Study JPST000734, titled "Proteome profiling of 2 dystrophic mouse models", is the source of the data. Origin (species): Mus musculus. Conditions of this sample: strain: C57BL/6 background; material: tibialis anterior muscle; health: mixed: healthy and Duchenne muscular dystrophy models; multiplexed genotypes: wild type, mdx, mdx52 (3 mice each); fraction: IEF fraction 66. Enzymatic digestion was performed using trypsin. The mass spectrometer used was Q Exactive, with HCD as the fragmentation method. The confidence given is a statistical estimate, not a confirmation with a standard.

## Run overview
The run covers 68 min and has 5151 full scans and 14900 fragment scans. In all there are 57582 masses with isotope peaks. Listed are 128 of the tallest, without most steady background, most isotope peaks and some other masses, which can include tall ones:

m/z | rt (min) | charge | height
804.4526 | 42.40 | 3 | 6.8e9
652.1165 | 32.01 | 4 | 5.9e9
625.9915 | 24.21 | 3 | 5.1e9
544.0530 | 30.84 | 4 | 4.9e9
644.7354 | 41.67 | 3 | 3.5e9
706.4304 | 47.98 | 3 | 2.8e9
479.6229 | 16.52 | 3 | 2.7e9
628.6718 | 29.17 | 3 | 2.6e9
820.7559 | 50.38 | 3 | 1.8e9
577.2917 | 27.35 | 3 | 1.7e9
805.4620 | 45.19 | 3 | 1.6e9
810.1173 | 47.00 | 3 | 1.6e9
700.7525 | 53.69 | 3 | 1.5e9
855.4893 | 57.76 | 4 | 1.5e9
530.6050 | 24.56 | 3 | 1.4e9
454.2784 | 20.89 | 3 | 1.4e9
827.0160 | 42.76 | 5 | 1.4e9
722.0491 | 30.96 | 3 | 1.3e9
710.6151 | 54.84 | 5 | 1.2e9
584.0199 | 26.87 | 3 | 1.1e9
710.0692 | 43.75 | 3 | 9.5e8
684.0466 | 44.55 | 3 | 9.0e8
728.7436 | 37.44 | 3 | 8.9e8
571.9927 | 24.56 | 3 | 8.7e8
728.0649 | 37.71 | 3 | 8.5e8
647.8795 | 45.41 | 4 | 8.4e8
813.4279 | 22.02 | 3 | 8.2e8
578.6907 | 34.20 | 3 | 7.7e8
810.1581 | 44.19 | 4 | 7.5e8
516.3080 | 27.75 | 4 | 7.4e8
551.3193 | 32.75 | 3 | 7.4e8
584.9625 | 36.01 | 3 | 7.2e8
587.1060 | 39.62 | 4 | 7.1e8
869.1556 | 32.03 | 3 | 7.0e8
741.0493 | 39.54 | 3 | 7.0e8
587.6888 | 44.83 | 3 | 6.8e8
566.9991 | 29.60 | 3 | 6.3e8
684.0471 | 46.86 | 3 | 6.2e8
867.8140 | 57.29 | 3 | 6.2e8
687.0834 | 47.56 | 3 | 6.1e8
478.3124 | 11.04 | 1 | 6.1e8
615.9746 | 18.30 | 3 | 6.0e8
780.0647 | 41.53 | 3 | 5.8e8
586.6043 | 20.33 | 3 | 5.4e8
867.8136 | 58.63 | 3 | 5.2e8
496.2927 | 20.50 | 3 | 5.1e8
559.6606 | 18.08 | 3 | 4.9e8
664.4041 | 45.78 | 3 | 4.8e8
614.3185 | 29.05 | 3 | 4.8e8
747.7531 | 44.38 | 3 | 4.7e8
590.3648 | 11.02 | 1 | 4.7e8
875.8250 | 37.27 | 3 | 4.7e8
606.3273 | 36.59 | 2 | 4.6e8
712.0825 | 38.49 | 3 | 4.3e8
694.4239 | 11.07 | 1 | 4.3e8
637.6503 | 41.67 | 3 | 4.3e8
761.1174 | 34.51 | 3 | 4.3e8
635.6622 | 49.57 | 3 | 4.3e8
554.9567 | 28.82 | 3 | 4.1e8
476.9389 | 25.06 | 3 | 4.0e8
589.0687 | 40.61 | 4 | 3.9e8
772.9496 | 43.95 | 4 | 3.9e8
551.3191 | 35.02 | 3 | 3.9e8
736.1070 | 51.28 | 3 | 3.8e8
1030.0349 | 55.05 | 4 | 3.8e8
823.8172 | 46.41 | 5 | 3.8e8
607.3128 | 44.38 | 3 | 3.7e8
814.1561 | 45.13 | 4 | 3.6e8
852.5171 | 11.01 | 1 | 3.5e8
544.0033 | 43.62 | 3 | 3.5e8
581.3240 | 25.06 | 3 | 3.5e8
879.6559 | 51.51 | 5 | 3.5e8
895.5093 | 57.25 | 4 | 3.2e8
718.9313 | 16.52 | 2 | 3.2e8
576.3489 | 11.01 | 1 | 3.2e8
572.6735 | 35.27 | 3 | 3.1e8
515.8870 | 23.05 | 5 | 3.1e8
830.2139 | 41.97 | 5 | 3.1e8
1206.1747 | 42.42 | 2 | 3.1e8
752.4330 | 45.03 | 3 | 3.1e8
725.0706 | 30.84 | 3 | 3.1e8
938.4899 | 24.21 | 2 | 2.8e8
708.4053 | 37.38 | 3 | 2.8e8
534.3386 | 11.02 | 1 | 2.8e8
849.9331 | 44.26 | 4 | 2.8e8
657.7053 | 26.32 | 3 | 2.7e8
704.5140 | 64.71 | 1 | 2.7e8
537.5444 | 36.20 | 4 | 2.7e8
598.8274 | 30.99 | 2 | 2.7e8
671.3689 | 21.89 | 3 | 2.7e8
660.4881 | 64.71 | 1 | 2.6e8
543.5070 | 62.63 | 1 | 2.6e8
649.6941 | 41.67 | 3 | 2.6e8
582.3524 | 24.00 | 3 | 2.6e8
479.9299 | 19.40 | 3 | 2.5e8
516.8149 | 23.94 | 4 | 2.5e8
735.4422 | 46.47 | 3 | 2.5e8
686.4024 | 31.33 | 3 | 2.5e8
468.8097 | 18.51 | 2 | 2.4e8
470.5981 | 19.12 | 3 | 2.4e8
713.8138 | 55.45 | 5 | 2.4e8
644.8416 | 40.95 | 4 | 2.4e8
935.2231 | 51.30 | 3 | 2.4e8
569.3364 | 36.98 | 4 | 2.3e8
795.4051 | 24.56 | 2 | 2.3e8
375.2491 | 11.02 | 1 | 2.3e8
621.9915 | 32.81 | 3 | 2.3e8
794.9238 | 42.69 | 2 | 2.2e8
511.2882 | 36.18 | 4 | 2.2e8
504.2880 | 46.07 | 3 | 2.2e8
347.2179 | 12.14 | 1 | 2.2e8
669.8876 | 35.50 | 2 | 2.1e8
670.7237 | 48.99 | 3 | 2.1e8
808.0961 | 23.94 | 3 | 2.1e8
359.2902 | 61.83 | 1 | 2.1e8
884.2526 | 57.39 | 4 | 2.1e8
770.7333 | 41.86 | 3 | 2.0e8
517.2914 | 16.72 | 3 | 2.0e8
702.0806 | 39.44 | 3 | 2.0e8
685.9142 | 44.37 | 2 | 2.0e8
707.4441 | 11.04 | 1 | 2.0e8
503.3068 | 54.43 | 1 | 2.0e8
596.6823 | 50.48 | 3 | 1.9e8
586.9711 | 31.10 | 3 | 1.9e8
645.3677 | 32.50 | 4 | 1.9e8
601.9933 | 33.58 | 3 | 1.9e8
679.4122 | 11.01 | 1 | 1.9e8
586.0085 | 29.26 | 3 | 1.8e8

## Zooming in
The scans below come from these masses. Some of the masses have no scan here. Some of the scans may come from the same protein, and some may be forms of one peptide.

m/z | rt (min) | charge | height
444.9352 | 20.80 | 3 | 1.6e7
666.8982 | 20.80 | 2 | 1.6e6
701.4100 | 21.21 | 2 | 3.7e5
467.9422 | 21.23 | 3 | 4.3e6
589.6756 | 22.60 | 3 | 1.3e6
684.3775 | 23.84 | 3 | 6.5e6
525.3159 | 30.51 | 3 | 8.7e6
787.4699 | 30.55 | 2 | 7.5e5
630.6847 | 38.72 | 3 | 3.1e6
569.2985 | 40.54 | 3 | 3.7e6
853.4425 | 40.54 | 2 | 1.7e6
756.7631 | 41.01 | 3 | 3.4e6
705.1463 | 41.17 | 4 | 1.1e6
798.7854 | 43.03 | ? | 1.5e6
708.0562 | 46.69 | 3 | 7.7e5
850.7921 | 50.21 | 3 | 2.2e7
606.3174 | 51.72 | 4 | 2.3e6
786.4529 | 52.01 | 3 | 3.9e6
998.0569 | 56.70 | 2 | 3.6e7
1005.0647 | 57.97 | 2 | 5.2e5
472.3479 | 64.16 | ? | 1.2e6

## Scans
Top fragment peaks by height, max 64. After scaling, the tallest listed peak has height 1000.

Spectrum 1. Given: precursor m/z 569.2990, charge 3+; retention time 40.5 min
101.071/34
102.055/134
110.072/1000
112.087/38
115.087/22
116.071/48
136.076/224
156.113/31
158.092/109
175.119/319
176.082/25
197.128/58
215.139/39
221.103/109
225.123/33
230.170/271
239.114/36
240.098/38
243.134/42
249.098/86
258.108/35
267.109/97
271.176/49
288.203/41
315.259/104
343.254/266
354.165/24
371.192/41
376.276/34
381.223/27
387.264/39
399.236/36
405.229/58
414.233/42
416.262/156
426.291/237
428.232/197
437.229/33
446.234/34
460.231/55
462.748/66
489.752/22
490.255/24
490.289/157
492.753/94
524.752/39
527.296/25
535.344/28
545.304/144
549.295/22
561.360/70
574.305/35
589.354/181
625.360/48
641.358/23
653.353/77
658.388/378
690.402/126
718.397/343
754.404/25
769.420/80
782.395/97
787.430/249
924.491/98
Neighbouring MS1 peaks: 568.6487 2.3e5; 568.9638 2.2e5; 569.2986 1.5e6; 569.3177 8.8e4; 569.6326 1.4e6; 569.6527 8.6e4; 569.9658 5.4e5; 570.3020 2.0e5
Plausible peptides:
#1 [+229.1629]-LM[+15.9949]YEHELEQLR: confident, 99%
Fragment annotation: 110.072 immonium H; 658.388 y5; 718.397 b4-CH4SO; 175.119 y1; 230.170 cleaved tag; 343.254 b1; 787.430 y6; 426.291 b2-CH4SO; 136.076 immonium Y; 589.354 b3-CH4SO; 490.289 b2; 416.262 y3; 545.304 y4; 102.055 immonium E; 158.092 y1-NH3; 315.259 a1; 924.491 y7; 782.395 b4; 267.109 int(EH); 249.098 int(EH-H2O); 769.420 y6-H2O; 653.353 b3; 462.748 y7^2+; 460.231 b5^2+; 271.176 y2-NH3; 625.360 a3; 243.134 int(EL); 371.192 int(LEQ); 288.203 y2; 215.139 int(EL-CO); 524.752 b6^2+; 112.087 immonium R-NH3; 240.098 int(EQ-H2O); 399.236 y3-NH3; 239.114 int(EH-CO); 258.108 int(EQ); 101.071 immonium Q; 225.123 int(EL-H2O); 754.404 a4; 527.296 y4-H2O; 641.358 y5-NH3

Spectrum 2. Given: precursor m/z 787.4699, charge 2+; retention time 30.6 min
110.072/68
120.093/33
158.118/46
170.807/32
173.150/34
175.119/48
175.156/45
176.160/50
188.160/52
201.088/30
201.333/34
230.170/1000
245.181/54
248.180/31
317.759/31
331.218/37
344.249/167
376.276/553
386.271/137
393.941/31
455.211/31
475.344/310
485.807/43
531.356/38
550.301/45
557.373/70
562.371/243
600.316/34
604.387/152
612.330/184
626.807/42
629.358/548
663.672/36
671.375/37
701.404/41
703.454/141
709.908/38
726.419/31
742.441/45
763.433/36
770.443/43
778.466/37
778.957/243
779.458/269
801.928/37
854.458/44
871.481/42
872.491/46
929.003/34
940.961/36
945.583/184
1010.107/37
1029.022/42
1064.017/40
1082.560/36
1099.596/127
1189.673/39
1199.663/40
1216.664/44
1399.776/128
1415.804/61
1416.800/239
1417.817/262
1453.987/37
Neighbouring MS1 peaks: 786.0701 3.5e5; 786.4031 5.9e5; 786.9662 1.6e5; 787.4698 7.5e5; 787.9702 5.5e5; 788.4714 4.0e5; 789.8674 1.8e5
Plausible peptides:
#1 [+229.1629]-RQDLEVEVK[+229.1629]: confident, 99%
Fragment annotation: 230.170 cleaved tag; 376.276 y1; 629.358 b3; 475.344 y2; 779.458 p-NH3^2+ M+1; 778.957 p-NH3^2+; 945.583 y6; 612.330 b3-NH3; 604.387 y3; 703.454 y4; 386.271 b1; 1099.596 b7; 872.491 b5 M+1; 550.301 b7^2+; 742.441 b4; 854.458 b5-NH3; 871.481 b5; 778.466 p-H2O^2+; 1082.560 b7-NH3

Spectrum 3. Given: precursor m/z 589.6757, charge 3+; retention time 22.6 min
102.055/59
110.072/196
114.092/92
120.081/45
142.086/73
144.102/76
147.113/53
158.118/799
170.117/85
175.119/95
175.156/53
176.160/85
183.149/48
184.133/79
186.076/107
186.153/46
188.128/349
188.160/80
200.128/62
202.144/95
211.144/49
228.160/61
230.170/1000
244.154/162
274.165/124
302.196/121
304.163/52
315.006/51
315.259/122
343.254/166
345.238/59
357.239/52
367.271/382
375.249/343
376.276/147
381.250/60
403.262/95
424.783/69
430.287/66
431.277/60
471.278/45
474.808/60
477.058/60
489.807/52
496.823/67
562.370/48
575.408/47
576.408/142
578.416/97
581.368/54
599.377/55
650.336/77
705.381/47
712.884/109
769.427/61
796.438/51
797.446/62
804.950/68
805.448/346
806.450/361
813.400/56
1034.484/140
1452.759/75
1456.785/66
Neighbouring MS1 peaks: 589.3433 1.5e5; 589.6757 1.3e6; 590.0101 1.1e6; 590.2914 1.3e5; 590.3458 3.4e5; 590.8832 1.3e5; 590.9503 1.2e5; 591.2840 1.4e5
Plausible peptides:
#1 [+229.1629]-LSSGSEEDK[+229.1629]K[+229.1629]: fairly confident, 90%
Fragment annotation: 230.170 cleaved tag; 367.271 y2^2+; 343.254 b1; 376.276 y1; 1034.484 b8; 315.259 a1; 712.884 y9^2+; 424.783 y3^2+; 430.287 b2; 102.055 immonium E

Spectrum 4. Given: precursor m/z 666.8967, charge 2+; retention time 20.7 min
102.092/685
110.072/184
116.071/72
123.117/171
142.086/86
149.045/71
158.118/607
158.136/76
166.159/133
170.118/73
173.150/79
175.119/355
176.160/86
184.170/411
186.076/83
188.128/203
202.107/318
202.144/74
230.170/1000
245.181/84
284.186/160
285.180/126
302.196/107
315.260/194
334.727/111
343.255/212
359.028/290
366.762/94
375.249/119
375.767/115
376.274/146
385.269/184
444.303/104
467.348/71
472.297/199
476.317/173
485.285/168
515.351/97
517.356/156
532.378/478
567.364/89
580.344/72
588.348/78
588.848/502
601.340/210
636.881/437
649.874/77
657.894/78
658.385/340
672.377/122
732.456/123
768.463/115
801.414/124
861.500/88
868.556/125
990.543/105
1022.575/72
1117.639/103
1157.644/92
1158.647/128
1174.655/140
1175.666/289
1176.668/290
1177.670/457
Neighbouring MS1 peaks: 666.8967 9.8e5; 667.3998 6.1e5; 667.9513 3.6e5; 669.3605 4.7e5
Plausible peptides:
#1 [+229.1629]-LEEAERK[+229.1629]: confident, 99%
Fragment annotation: 230.170 cleaved tag; 532.378 y2; 658.385 p-NH3^2+; 343.255 b1; 601.340 b3; 472.297 b2; 315.260 a1; 376.274 y1; 801.414 b5; 732.456 y4; 672.377 b4; 990.543 y6; 444.303 a2; 515.351 y2-NH3; 861.500 y5; 657.894 p-H2O^2+

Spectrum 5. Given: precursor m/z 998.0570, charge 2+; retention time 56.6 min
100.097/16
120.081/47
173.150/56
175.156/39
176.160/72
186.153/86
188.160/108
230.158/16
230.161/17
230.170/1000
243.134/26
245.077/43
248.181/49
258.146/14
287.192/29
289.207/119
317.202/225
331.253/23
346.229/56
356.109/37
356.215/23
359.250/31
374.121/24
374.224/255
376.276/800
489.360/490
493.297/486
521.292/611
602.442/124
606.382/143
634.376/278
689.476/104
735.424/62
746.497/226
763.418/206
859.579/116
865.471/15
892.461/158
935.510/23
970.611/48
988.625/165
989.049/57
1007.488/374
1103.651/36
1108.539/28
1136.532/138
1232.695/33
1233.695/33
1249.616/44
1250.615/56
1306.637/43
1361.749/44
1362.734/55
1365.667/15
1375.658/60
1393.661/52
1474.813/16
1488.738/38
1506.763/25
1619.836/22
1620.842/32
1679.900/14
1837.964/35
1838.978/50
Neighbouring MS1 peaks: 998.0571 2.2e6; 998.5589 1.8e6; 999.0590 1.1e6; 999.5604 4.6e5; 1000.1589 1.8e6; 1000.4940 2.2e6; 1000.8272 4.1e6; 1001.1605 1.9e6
Plausible peptides:
#1 [+229.1629]-SGFIEEDELGSILK[+229.1629]: confident, 99%
Fragment annotation: 230.170 cleaved tag; 376.276 y1; 521.292 b3; 489.360 y2; 493.297 a3; 1007.488 b7; 634.376 b4; 374.224 b2; 746.497 y5; 317.202 b1; 763.418 b5; 988.625 y7; 892.461 b6; 606.382 a4; 1136.532 b8; 602.442 y3; 289.207 a1; 859.579 y6; 689.476 y4; 735.424 a5; 1375.658 b11-H2O; 989.049 p-H2O^2+; 1250.615 b9 M+1; 346.229 a2; 1393.661 b11; 970.611 y7-H2O; 120.081 immonium F; 1361.749 y10; 1249.616 b9; 1306.637 b10; 245.077 int(ED); 1488.738 b12-H2O; 356.109 int(EED-H2O); 1103.651 y8; 1233.695 y9 M+1; 1232.695 y9; 1620.842 b13 M+1; 359.250 y1-NH3; 1108.539 a8; 243.134 int(IE); 1506.763 b12; 374.121 int(EED); 356.215 b2-H2O; 1619.836 b13; 1474.813 y11; 1365.667 a11; 258.146 int(LGS)

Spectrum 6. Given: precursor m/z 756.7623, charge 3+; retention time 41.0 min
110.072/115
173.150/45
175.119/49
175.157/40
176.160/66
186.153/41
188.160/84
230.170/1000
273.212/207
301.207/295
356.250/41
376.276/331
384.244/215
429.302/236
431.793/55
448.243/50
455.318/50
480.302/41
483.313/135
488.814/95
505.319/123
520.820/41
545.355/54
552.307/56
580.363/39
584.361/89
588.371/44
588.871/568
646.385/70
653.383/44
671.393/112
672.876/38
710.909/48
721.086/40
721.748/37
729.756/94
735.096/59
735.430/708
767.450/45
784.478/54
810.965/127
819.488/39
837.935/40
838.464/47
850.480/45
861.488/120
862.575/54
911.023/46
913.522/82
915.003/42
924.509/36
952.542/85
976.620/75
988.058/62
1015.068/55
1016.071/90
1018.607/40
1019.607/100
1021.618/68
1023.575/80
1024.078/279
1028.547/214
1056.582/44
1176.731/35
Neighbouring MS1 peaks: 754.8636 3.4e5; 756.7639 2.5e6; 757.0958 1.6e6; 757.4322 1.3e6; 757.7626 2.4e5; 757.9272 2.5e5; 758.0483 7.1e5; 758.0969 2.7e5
Plausible peptides:
#1 [+229.1629]-AM[+15.9949]VTSLEDSLNK[+229.1629]EK[+229.1629]: confident, 99%
Fragment annotation: 230.170 cleaved tag; 735.430 p-CH4SO^3+; 588.871 y6^2+; 376.276 y1; 301.207 b1; 384.244 b2-CH4SO; 1028.547 b8-CH4SO; 273.212 a1; 483.313 b3-CH4SO; 810.965 y10^2+; 505.319 y2; 861.488 y11^2+; 671.393 b5-CH4SO; 488.814 y4^2+; 584.361 b4-CH4SO; 913.522 b7-CH4SO; 976.620 y4; 646.385 y7^2+; 431.793 y3^2+; 784.478 b6-CH4SO; 545.355 y5^2+; 862.575 y3; 448.243 b2; 710.909 y8^2+; 911.023 y12^2+; 767.450 y9^2+; 480.302 y4-NH3^2+; 580.363 y6-NH3^2+; 1176.731 y6

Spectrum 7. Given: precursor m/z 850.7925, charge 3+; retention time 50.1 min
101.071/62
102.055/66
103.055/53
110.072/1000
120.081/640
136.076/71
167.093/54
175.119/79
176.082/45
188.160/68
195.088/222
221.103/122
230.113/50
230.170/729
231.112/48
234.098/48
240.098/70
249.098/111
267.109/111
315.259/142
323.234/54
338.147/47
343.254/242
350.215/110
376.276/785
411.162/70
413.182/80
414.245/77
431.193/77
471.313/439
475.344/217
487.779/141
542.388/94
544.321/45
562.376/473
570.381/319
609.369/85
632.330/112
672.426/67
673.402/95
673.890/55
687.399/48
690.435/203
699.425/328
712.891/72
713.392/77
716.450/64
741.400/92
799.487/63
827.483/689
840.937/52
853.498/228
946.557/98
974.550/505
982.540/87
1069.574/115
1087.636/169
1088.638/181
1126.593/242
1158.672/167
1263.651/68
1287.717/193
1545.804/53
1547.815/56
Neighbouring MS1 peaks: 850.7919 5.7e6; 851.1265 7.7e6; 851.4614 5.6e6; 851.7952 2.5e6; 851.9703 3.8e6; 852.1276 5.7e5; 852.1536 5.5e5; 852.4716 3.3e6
Plausible peptides:
#1 [+229.1629]-LQVEQFLAEHGSEYQSVK[+229.1629]: confident, 99%
Fragment annotation: 110.072 immonium H; 376.276 y1; 230.170 cleaved tag; 827.483 b5; 120.081 immonium F; 974.550 b6; 562.376 y3; 471.313 b2; 699.425 b4; 570.381 b3; 1126.593 y8; 343.254 b1; 853.498 y5; 195.088 int(HG); 475.344 y2; 690.435 y4; 1287.717 b9; 1088.638 b7 M+1; 1087.636 b7; 1158.672 b8; 315.259 a1; 1069.574 y7; 632.330 y9^2+; 267.109 int(EH); 249.098 int(EH-H2O); 946.557 a6; 673.402 y4-NH3; 542.388 a3; 741.400 b11^2+; 982.540 y6; 713.392 b10^2+ M+1; 712.891 b10^2+; 136.076 immonium Y; 411.162 int(EHGS); 1263.651 y9; 672.426 y4-H2O; 102.055 immonium E; 799.487 a5; 101.071 immonium Q; 167.093 int(HG-CO); 338.147 int(AEH)

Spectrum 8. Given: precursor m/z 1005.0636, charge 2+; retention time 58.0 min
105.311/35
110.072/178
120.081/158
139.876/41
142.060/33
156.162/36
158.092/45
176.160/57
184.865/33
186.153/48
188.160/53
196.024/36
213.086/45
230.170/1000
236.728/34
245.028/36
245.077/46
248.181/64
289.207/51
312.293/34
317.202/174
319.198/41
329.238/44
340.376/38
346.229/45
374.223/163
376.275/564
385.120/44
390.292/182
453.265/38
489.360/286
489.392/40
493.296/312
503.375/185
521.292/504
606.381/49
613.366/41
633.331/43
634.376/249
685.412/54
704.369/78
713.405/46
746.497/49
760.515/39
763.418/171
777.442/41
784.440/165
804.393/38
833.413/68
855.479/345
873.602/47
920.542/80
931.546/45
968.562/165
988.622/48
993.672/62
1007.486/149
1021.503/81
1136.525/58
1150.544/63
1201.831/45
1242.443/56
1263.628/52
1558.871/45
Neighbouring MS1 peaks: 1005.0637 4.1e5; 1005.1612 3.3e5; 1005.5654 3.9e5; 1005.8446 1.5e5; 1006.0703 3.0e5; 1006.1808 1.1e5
Against scan 5, this peptide measures about 14.01 Da heavier. The peaks in common include that scan's b2, b3, b4, b5, y1, y2, y5 and y7. Moved by the same mass: scan 5's b7 to 1021.503, b8 to 1150.544, b9 to 1263.628.
Plausible peptides:
#1 [+229.1629]-SGFIEE[+14.0157]DELGSILK[+229.1629]: tentative, 60%
#2 [+229.1629]-SGFIEED[+14.0157]ELGSILK[+229.1629]: doubtful, 15%
#3 [+229.1629]-SGFIE[+14.0157]EDELGSILK[+229.1629]: doubtful, 10%
#4 something unlisted: doubtful, 15%
The fragments leave the site open.
Fragment annotation for the leading candidate: 230.170 cleaved tag; 376.275 y1; 521.292 b3; 493.296 a3; 489.360 y2; 634.376 b4; 317.202 b1; 763.418 b5; 374.223 b2; 120.081 immonium F; 1021.503 b7; 1150.544 b8; 1263.628 b9; 289.207 a1; 746.497 y5; 606.381 a4; 988.622 y7; 245.077 int(DE); 346.229 a2

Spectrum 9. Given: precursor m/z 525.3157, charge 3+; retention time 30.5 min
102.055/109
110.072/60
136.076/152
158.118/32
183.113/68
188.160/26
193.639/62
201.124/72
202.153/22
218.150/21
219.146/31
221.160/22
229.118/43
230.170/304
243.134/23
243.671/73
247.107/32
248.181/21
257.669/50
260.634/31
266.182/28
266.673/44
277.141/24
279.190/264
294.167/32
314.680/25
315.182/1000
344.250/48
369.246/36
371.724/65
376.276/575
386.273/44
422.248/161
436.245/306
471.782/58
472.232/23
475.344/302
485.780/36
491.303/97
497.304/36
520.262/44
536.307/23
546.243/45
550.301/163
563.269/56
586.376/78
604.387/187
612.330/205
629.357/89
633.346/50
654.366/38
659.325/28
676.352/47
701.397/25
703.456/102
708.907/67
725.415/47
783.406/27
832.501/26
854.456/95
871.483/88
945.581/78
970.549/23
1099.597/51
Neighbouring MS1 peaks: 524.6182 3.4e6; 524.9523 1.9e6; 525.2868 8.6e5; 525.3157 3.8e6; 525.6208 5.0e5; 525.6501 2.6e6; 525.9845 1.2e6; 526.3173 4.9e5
The same neutral mass as scan 2, in a different charge state and at about the same time. The peaks in common include that scan's b5, b7, b7^2+, y1, y2, y3, y4 and y6.
Plausible peptides:
#1 [+229.1629]-RQDLEVEVK[+229.1629]: confident, 99%
Fragment annotation: 315.182 b3^2+; 376.276 y1; 436.245 b5^2+; 230.170 cleaved tag; 475.344 y2; 612.330 b3-NH3; 604.387 y3; 550.301 b7^2+; 102.055 immonium E; 703.456 y4; 854.456 b5-NH3; 629.357 b3; 871.483 b5; 586.376 y3-H2O; 945.581 y6; 201.124 int(DL-CO); 371.724 b4^2+; 193.639 b1^2+; 1099.597 b7; 257.669 b2^2+; 725.415 b4-NH3; 386.273 b1; 229.118 int(DL); 497.304 b2-NH3; 485.780 b6^2+; 832.501 y5; 970.549 b6; 243.134 int(LE)

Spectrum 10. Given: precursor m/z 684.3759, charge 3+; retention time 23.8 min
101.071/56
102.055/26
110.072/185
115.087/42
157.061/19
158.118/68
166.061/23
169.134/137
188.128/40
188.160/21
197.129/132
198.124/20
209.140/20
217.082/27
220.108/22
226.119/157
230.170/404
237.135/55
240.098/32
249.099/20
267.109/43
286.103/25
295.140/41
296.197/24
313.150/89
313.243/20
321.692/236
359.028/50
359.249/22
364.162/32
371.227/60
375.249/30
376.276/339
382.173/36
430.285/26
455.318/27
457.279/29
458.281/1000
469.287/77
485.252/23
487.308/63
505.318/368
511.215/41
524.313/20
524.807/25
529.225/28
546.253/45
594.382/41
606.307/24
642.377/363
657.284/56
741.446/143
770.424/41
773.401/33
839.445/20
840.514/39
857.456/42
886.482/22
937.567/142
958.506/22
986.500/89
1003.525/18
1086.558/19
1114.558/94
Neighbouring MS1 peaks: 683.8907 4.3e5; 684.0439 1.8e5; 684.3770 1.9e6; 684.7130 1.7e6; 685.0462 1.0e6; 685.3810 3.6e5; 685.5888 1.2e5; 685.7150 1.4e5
Plausible peptides:
#1 [+229.1629]-K[+100.0160]PQSSEQPVVHEK[+229.1629]: fairly confident, 90%
Fragment annotation: 458.281 b1; 230.170 cleaved tag; 505.318 y2; 642.377 y3; 376.276 y1; 321.692 y3^2+; 110.072 immonium H; 226.119 int(PQ); 741.446 y4; 937.567 y6; 169.134 int(PV-CO); 197.129 int(PV); 1114.558 b7; 986.500 b6; 313.150 int(PQS); 469.287 y6^2+; 487.308 y2-H2O; 371.227 y4^2+; 101.071 immonium Q; 657.284 int(PQSSEQ); 237.135 int(VH); 267.109 int(HE); 857.456 b5; 770.424 b4; 295.140 int(PQS-H2O); 840.514 y5; 529.225 int(PQSSE); 217.082 int(SE); 102.055 immonium E; 430.285 a1; 524.807 y7-NH3^2+; 296.197 int(PVV); 606.307 b8^2+; 958.506 a6; 359.249 y1-NH3; 524.313 y7-H2O^2+; 249.099 int(HE-H2O); 839.445 b5-H2O; 198.124 int(PQ-CO); 209.140 int(VH-CO); 1086.558 a7

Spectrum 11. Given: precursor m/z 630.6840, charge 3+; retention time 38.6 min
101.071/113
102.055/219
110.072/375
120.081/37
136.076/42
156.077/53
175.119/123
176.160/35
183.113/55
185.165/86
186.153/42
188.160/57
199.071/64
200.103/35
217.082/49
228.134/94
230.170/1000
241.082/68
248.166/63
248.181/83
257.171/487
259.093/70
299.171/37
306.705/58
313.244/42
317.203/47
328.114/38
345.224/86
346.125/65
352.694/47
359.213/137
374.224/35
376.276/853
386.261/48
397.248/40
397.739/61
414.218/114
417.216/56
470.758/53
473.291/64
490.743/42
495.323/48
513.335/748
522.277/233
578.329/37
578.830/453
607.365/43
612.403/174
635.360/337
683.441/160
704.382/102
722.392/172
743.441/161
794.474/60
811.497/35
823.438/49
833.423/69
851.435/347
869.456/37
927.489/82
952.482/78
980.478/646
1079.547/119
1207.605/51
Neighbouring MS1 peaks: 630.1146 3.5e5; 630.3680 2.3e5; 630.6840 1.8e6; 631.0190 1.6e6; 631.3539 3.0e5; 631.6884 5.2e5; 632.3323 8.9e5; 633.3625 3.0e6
Plausible peptides:
#1 [+229.1629]-EYLSEEVQAVHK[+229.1629]: confident, 99%
Fragment annotation: 230.170 cleaved tag; 376.276 y1; 513.335 y2; 980.478 b6; 257.171 y2^2+; 110.072 immonium H; 851.435 b5; 635.360 b3; 522.277 b2; 102.055 immonium E; 612.403 y3; 722.392 b4; 683.441 y4; 359.213 b1; 1079.547 b7; 101.071 immonium Q; 704.382 b4-H2O; 228.134 int(VQ); 952.482 a6; 259.093 int(EE); 833.423 b5-H2O; 241.082 int(EE-H2O); 346.125 int(SEE); 199.071 int(SE-H2O); 397.739 y5-NH3^2+; 794.474 y5-NH3; 306.705 y3^2+; 1207.605 b8; 217.082 int(SE); 823.438 a5; 495.323 y2-H2O; 607.365 a3; 136.076 immonium Y; 328.114 int(SEE-H2O); 299.171 int(VQA); 200.103 int(QA); 811.497 y5

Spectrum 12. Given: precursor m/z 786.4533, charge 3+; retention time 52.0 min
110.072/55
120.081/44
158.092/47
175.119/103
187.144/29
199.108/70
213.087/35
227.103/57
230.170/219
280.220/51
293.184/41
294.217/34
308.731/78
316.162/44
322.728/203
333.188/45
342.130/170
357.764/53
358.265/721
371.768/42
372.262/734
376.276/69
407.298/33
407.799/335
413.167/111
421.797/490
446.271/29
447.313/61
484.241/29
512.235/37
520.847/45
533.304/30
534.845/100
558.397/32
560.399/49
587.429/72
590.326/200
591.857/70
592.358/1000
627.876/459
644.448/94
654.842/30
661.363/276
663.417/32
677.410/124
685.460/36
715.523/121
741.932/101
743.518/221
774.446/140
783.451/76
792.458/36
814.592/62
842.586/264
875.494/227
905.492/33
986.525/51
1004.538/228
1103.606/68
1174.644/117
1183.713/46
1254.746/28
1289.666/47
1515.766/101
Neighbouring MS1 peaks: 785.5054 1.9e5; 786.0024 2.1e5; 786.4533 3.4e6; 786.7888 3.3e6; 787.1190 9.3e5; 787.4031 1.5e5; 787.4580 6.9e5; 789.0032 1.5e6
Plausible peptides:
#1 [+229.1629]-K[+229.1629]GVVPEDAVETLAGSLGTR: confident, 99%
Fragment annotation: 592.358 b7^2+; 372.262 b3^2+; 421.797 b4^2+; 627.876 b8^2+; 661.363 y7; 842.586 b4; 1004.538 y10; 875.494 y9; 743.518 b3; 230.170 cleaved tag; 322.728 b2^2+; 590.326 y6; 342.130 int(PED); 774.446 y8; 677.410 b9^2+; 715.523 a3; 1174.644 y12; 413.167 int(PEDA); 175.119 y1; 1515.766 y15; 741.932 b10^2+; 534.845 b6^2+; 644.448 b2; 783.451 b11-H2O^2+; 587.429 b1; 199.108 int(PE-CO); 1103.606 y11; 814.592 a4; 227.103 int(PE); 986.525 y10-H2O; 1289.666 y13; 158.092 y1-NH3; 1183.713 b7; 333.188 y3; 316.162 y3-NH3; 512.235 int(PEDAV); 792.458 b11^2+; 294.217 b1^2+; 533.304 y5; 446.271 y4; 1254.746 b8

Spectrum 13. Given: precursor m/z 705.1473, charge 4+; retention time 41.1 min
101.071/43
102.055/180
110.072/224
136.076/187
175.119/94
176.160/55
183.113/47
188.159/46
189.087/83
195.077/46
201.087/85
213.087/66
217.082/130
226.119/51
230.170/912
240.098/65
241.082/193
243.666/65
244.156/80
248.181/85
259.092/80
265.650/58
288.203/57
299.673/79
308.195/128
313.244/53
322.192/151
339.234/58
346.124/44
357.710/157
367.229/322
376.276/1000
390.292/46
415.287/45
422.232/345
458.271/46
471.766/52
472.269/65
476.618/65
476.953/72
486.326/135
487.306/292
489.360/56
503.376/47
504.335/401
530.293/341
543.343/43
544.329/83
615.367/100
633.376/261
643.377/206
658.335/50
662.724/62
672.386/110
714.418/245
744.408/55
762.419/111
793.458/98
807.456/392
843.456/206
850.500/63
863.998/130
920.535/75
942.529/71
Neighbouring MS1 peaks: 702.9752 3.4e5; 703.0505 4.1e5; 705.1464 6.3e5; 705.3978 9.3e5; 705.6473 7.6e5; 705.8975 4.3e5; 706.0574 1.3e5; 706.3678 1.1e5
Plausible peptides:
#1 [+229.1629]-HYLAEVQK[+229.1629]GEILSEEEQK[+229.1629]: confident, 99%
Fragment annotation: 376.276 y1; 230.170 cleaved tag; 504.335 y2; 807.456 b10^2+; 422.232 b5^2+; 530.293 b2; 367.229 b1; 487.306 y2-NH3; 633.376 y3; 714.418 b4; 110.072 immonium H; 643.377 b3; 843.456 b5; 241.082 int(EE-H2O); 136.076 immonium Y; 102.055 immonium E; 357.710 b4^2+; 322.192 b3^2+; 486.326 y2-H2O; 863.998 b11^2+; 217.082 int(SE); 762.419 y4; 672.386 int(QK[+229.1629]GE); 615.367 y3-H2O; 201.087 int(AE); 189.087 int(SE-CO); 544.329 int(K[+229.1629]GE); 259.092 int(EE); 244.156 y2-NH3^2+; 920.535 b12^2+; 476.953 b8^3+ M+1; 942.529 b6; 476.618 b8^3+; 339.234 a1; 265.650 b2^2+; 744.408 y4-H2O; 471.766 b6^2+; 415.287 int(K[+229.1629]G); 346.124 int(SEE); 543.343 int(QK[+229.1629]G); 101.071 immonium Q

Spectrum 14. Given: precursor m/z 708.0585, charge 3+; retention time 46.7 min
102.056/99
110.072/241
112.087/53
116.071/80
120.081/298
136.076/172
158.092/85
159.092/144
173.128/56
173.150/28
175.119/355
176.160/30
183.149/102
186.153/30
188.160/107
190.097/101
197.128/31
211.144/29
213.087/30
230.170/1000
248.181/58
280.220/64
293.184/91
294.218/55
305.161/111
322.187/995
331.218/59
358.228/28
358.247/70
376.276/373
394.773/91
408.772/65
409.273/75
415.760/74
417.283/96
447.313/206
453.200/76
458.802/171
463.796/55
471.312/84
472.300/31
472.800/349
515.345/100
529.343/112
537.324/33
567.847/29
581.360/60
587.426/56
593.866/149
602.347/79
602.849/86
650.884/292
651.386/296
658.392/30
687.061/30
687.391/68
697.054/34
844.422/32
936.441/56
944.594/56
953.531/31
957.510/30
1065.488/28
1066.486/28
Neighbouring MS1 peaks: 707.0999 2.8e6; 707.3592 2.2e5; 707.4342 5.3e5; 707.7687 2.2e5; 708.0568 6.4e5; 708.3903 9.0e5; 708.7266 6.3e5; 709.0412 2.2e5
Plausible peptides: unassigned

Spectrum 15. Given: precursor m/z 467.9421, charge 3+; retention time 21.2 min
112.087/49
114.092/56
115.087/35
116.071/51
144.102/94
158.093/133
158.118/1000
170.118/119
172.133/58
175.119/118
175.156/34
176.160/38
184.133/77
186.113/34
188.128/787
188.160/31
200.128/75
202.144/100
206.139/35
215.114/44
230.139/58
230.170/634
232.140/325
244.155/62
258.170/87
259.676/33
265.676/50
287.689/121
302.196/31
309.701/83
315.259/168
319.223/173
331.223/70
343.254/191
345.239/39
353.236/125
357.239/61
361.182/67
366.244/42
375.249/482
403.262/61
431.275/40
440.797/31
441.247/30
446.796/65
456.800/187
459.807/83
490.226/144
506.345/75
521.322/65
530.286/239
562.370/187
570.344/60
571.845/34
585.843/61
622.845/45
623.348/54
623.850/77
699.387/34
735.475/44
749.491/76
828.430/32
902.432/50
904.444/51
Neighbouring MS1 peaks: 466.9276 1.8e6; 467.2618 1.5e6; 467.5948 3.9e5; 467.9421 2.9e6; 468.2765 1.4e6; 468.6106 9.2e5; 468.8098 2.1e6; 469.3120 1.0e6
Plausible peptides:
#1 [+229.1629]-IPK[+229.1629]DEEGR: confident, 99%
Fragment annotation: 230.170 cleaved tag; 232.140 y2; 530.286 y7^2+; 343.254 b1; 456.800 b4^2+; 315.259 a1; 490.226 y4; 158.093 y1-NH3; 175.119 y1; 361.182 y3; 521.322 b5^2+; 585.843 b6^2+; 570.344 int(PK[+229.1629]D); 112.087 immonium R-NH3; 215.114 y2-NH3; 699.387 int(PK[+229.1629]DE); 828.430 int(PK[+229.1629]DEE)

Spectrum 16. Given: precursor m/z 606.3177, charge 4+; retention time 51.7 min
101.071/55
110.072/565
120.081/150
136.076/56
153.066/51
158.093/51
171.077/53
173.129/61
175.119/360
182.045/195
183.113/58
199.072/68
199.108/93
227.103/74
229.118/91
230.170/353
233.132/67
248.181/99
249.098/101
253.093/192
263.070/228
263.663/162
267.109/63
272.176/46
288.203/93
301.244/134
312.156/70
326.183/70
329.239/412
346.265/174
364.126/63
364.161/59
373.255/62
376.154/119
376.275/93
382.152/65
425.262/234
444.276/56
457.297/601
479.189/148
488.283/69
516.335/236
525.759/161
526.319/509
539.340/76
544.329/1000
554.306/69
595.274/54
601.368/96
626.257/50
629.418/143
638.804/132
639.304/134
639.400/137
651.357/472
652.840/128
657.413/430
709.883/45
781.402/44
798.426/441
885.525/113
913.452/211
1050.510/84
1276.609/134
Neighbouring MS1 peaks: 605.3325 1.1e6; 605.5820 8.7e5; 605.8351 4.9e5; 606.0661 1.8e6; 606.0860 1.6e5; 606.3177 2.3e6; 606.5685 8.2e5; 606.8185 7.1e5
Plausible peptides:
#1 [+229.1629]-VQSLLDM[+15.9949]LPEHDFPEHLR as its M+1 isotope: confident, 99%
Fragment annotation: 544.329 b3; 457.297 b2; 110.072 immonium H; 526.319 b3-H2O; 651.357 y5; 798.426 y6; 657.413 b4; 329.239 b1; 175.119 y1; 230.170 cleaved tag; 516.335 a3; 425.262 y3; 263.070 int(DM[+15.9949]); 913.452 y7; 253.093 int(HD); 525.759 y8^2+; 120.081 immonium F; 479.189 int(PEHD); 629.418 a4; 639.400 b4-H2O; 639.304 y10^2+ M+1; 1276.609 y10; 301.244 a1; 638.804 y10^2+; 376.154 int(LDM[+15.9949]); 885.525 b6; 249.098 int(EH-H2O); 199.108 int(PE-CO); 288.203 y2; 229.118 int(LD); 1050.510 y8; 227.103 int(PE); 326.183 y5^2+; 554.306 y4; 267.109 int(EH); 364.161 int(PEH); 101.071 immonium Q; 158.093 y1-NH3; 626.257 int(PEHDF); 781.402 y6-NH3

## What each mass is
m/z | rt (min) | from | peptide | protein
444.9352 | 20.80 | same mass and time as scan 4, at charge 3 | [+229.1629]-LEEAERK[+229.1629] | Mxi1
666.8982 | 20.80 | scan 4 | [+229.1629]-LEEAERK[+229.1629] | Mxi1
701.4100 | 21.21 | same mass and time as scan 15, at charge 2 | [+229.1629]-IPK[+229.1629]DEEGR | Kif1b
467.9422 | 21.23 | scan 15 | [+229.1629]-IPK[+229.1629]DEEGR | Kif1b
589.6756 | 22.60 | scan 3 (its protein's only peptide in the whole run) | [+229.1629]-LSSGSEEDK[+229.1629]K[+229.1629] | Chordc1 (rests on one peptide)
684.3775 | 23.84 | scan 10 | [+229.1629]-K[+100.0160]PQSSEQPVVHEK[+229.1629] | Cast
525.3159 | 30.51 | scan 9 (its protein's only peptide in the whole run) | [+229.1629]-RQDLEVEVK[+229.1629] | Esyt2 (rests on one peptide)
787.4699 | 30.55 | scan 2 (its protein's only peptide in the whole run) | [+229.1629]-RQDLEVEVK[+229.1629] | Esyt2 (rests on one peptide)
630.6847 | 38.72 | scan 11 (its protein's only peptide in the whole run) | [+229.1629]-EYLSEEVQAVHK[+229.1629] | Usp39 (rests on one peptide)
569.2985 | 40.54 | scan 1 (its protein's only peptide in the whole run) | [+229.1629]-LM[+15.9949]YEHELEQLR | Kif13b (rests on one peptide)
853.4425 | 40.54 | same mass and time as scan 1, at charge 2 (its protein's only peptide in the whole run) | [+229.1629]-LM[+15.9949]YEHELEQLR | Kif13b (rests on one peptide)
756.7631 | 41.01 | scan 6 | [+229.1629]-AM[+15.9949]VTSLEDSLNK[+229.1629]EK[+229.1629] | Tpr
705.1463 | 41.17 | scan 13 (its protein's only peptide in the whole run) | [+229.1629]-HYLAEVQK[+229.1629]GEILSEEEQK[+229.1629] | Chkb (rests on one peptide)
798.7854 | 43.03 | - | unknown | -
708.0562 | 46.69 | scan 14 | unknown | -
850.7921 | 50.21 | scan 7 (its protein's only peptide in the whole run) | [+229.1629]-LQVEQFLAEHGSEYQSVK[+229.1629] | Plod1 (rests on one peptide)
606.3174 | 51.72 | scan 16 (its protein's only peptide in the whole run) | [+229.1629]-VQSLLDM[+15.9949]LPEHDFPEHLR as its M+1 isotope | St3gal5 (rests on one peptide)
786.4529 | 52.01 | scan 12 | [+229.1629]-K[+229.1629]GVVPEDAVETLAGSLGTR | Cast
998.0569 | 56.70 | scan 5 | [+229.1629]-SGFIEEDELGSILK[+229.1629] | Pvalb
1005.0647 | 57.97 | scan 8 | [+229.1629]-SGFIEE[+14.0157]DELGSILK[+229.1629] (site uncertain) | Pvalb
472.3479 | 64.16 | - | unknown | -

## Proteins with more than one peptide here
- Scans 10 and 12: 2 peptides of Calpastatin (Cast, P51125). These scans cover residues 117-129 and 504-522 of its 788 residues.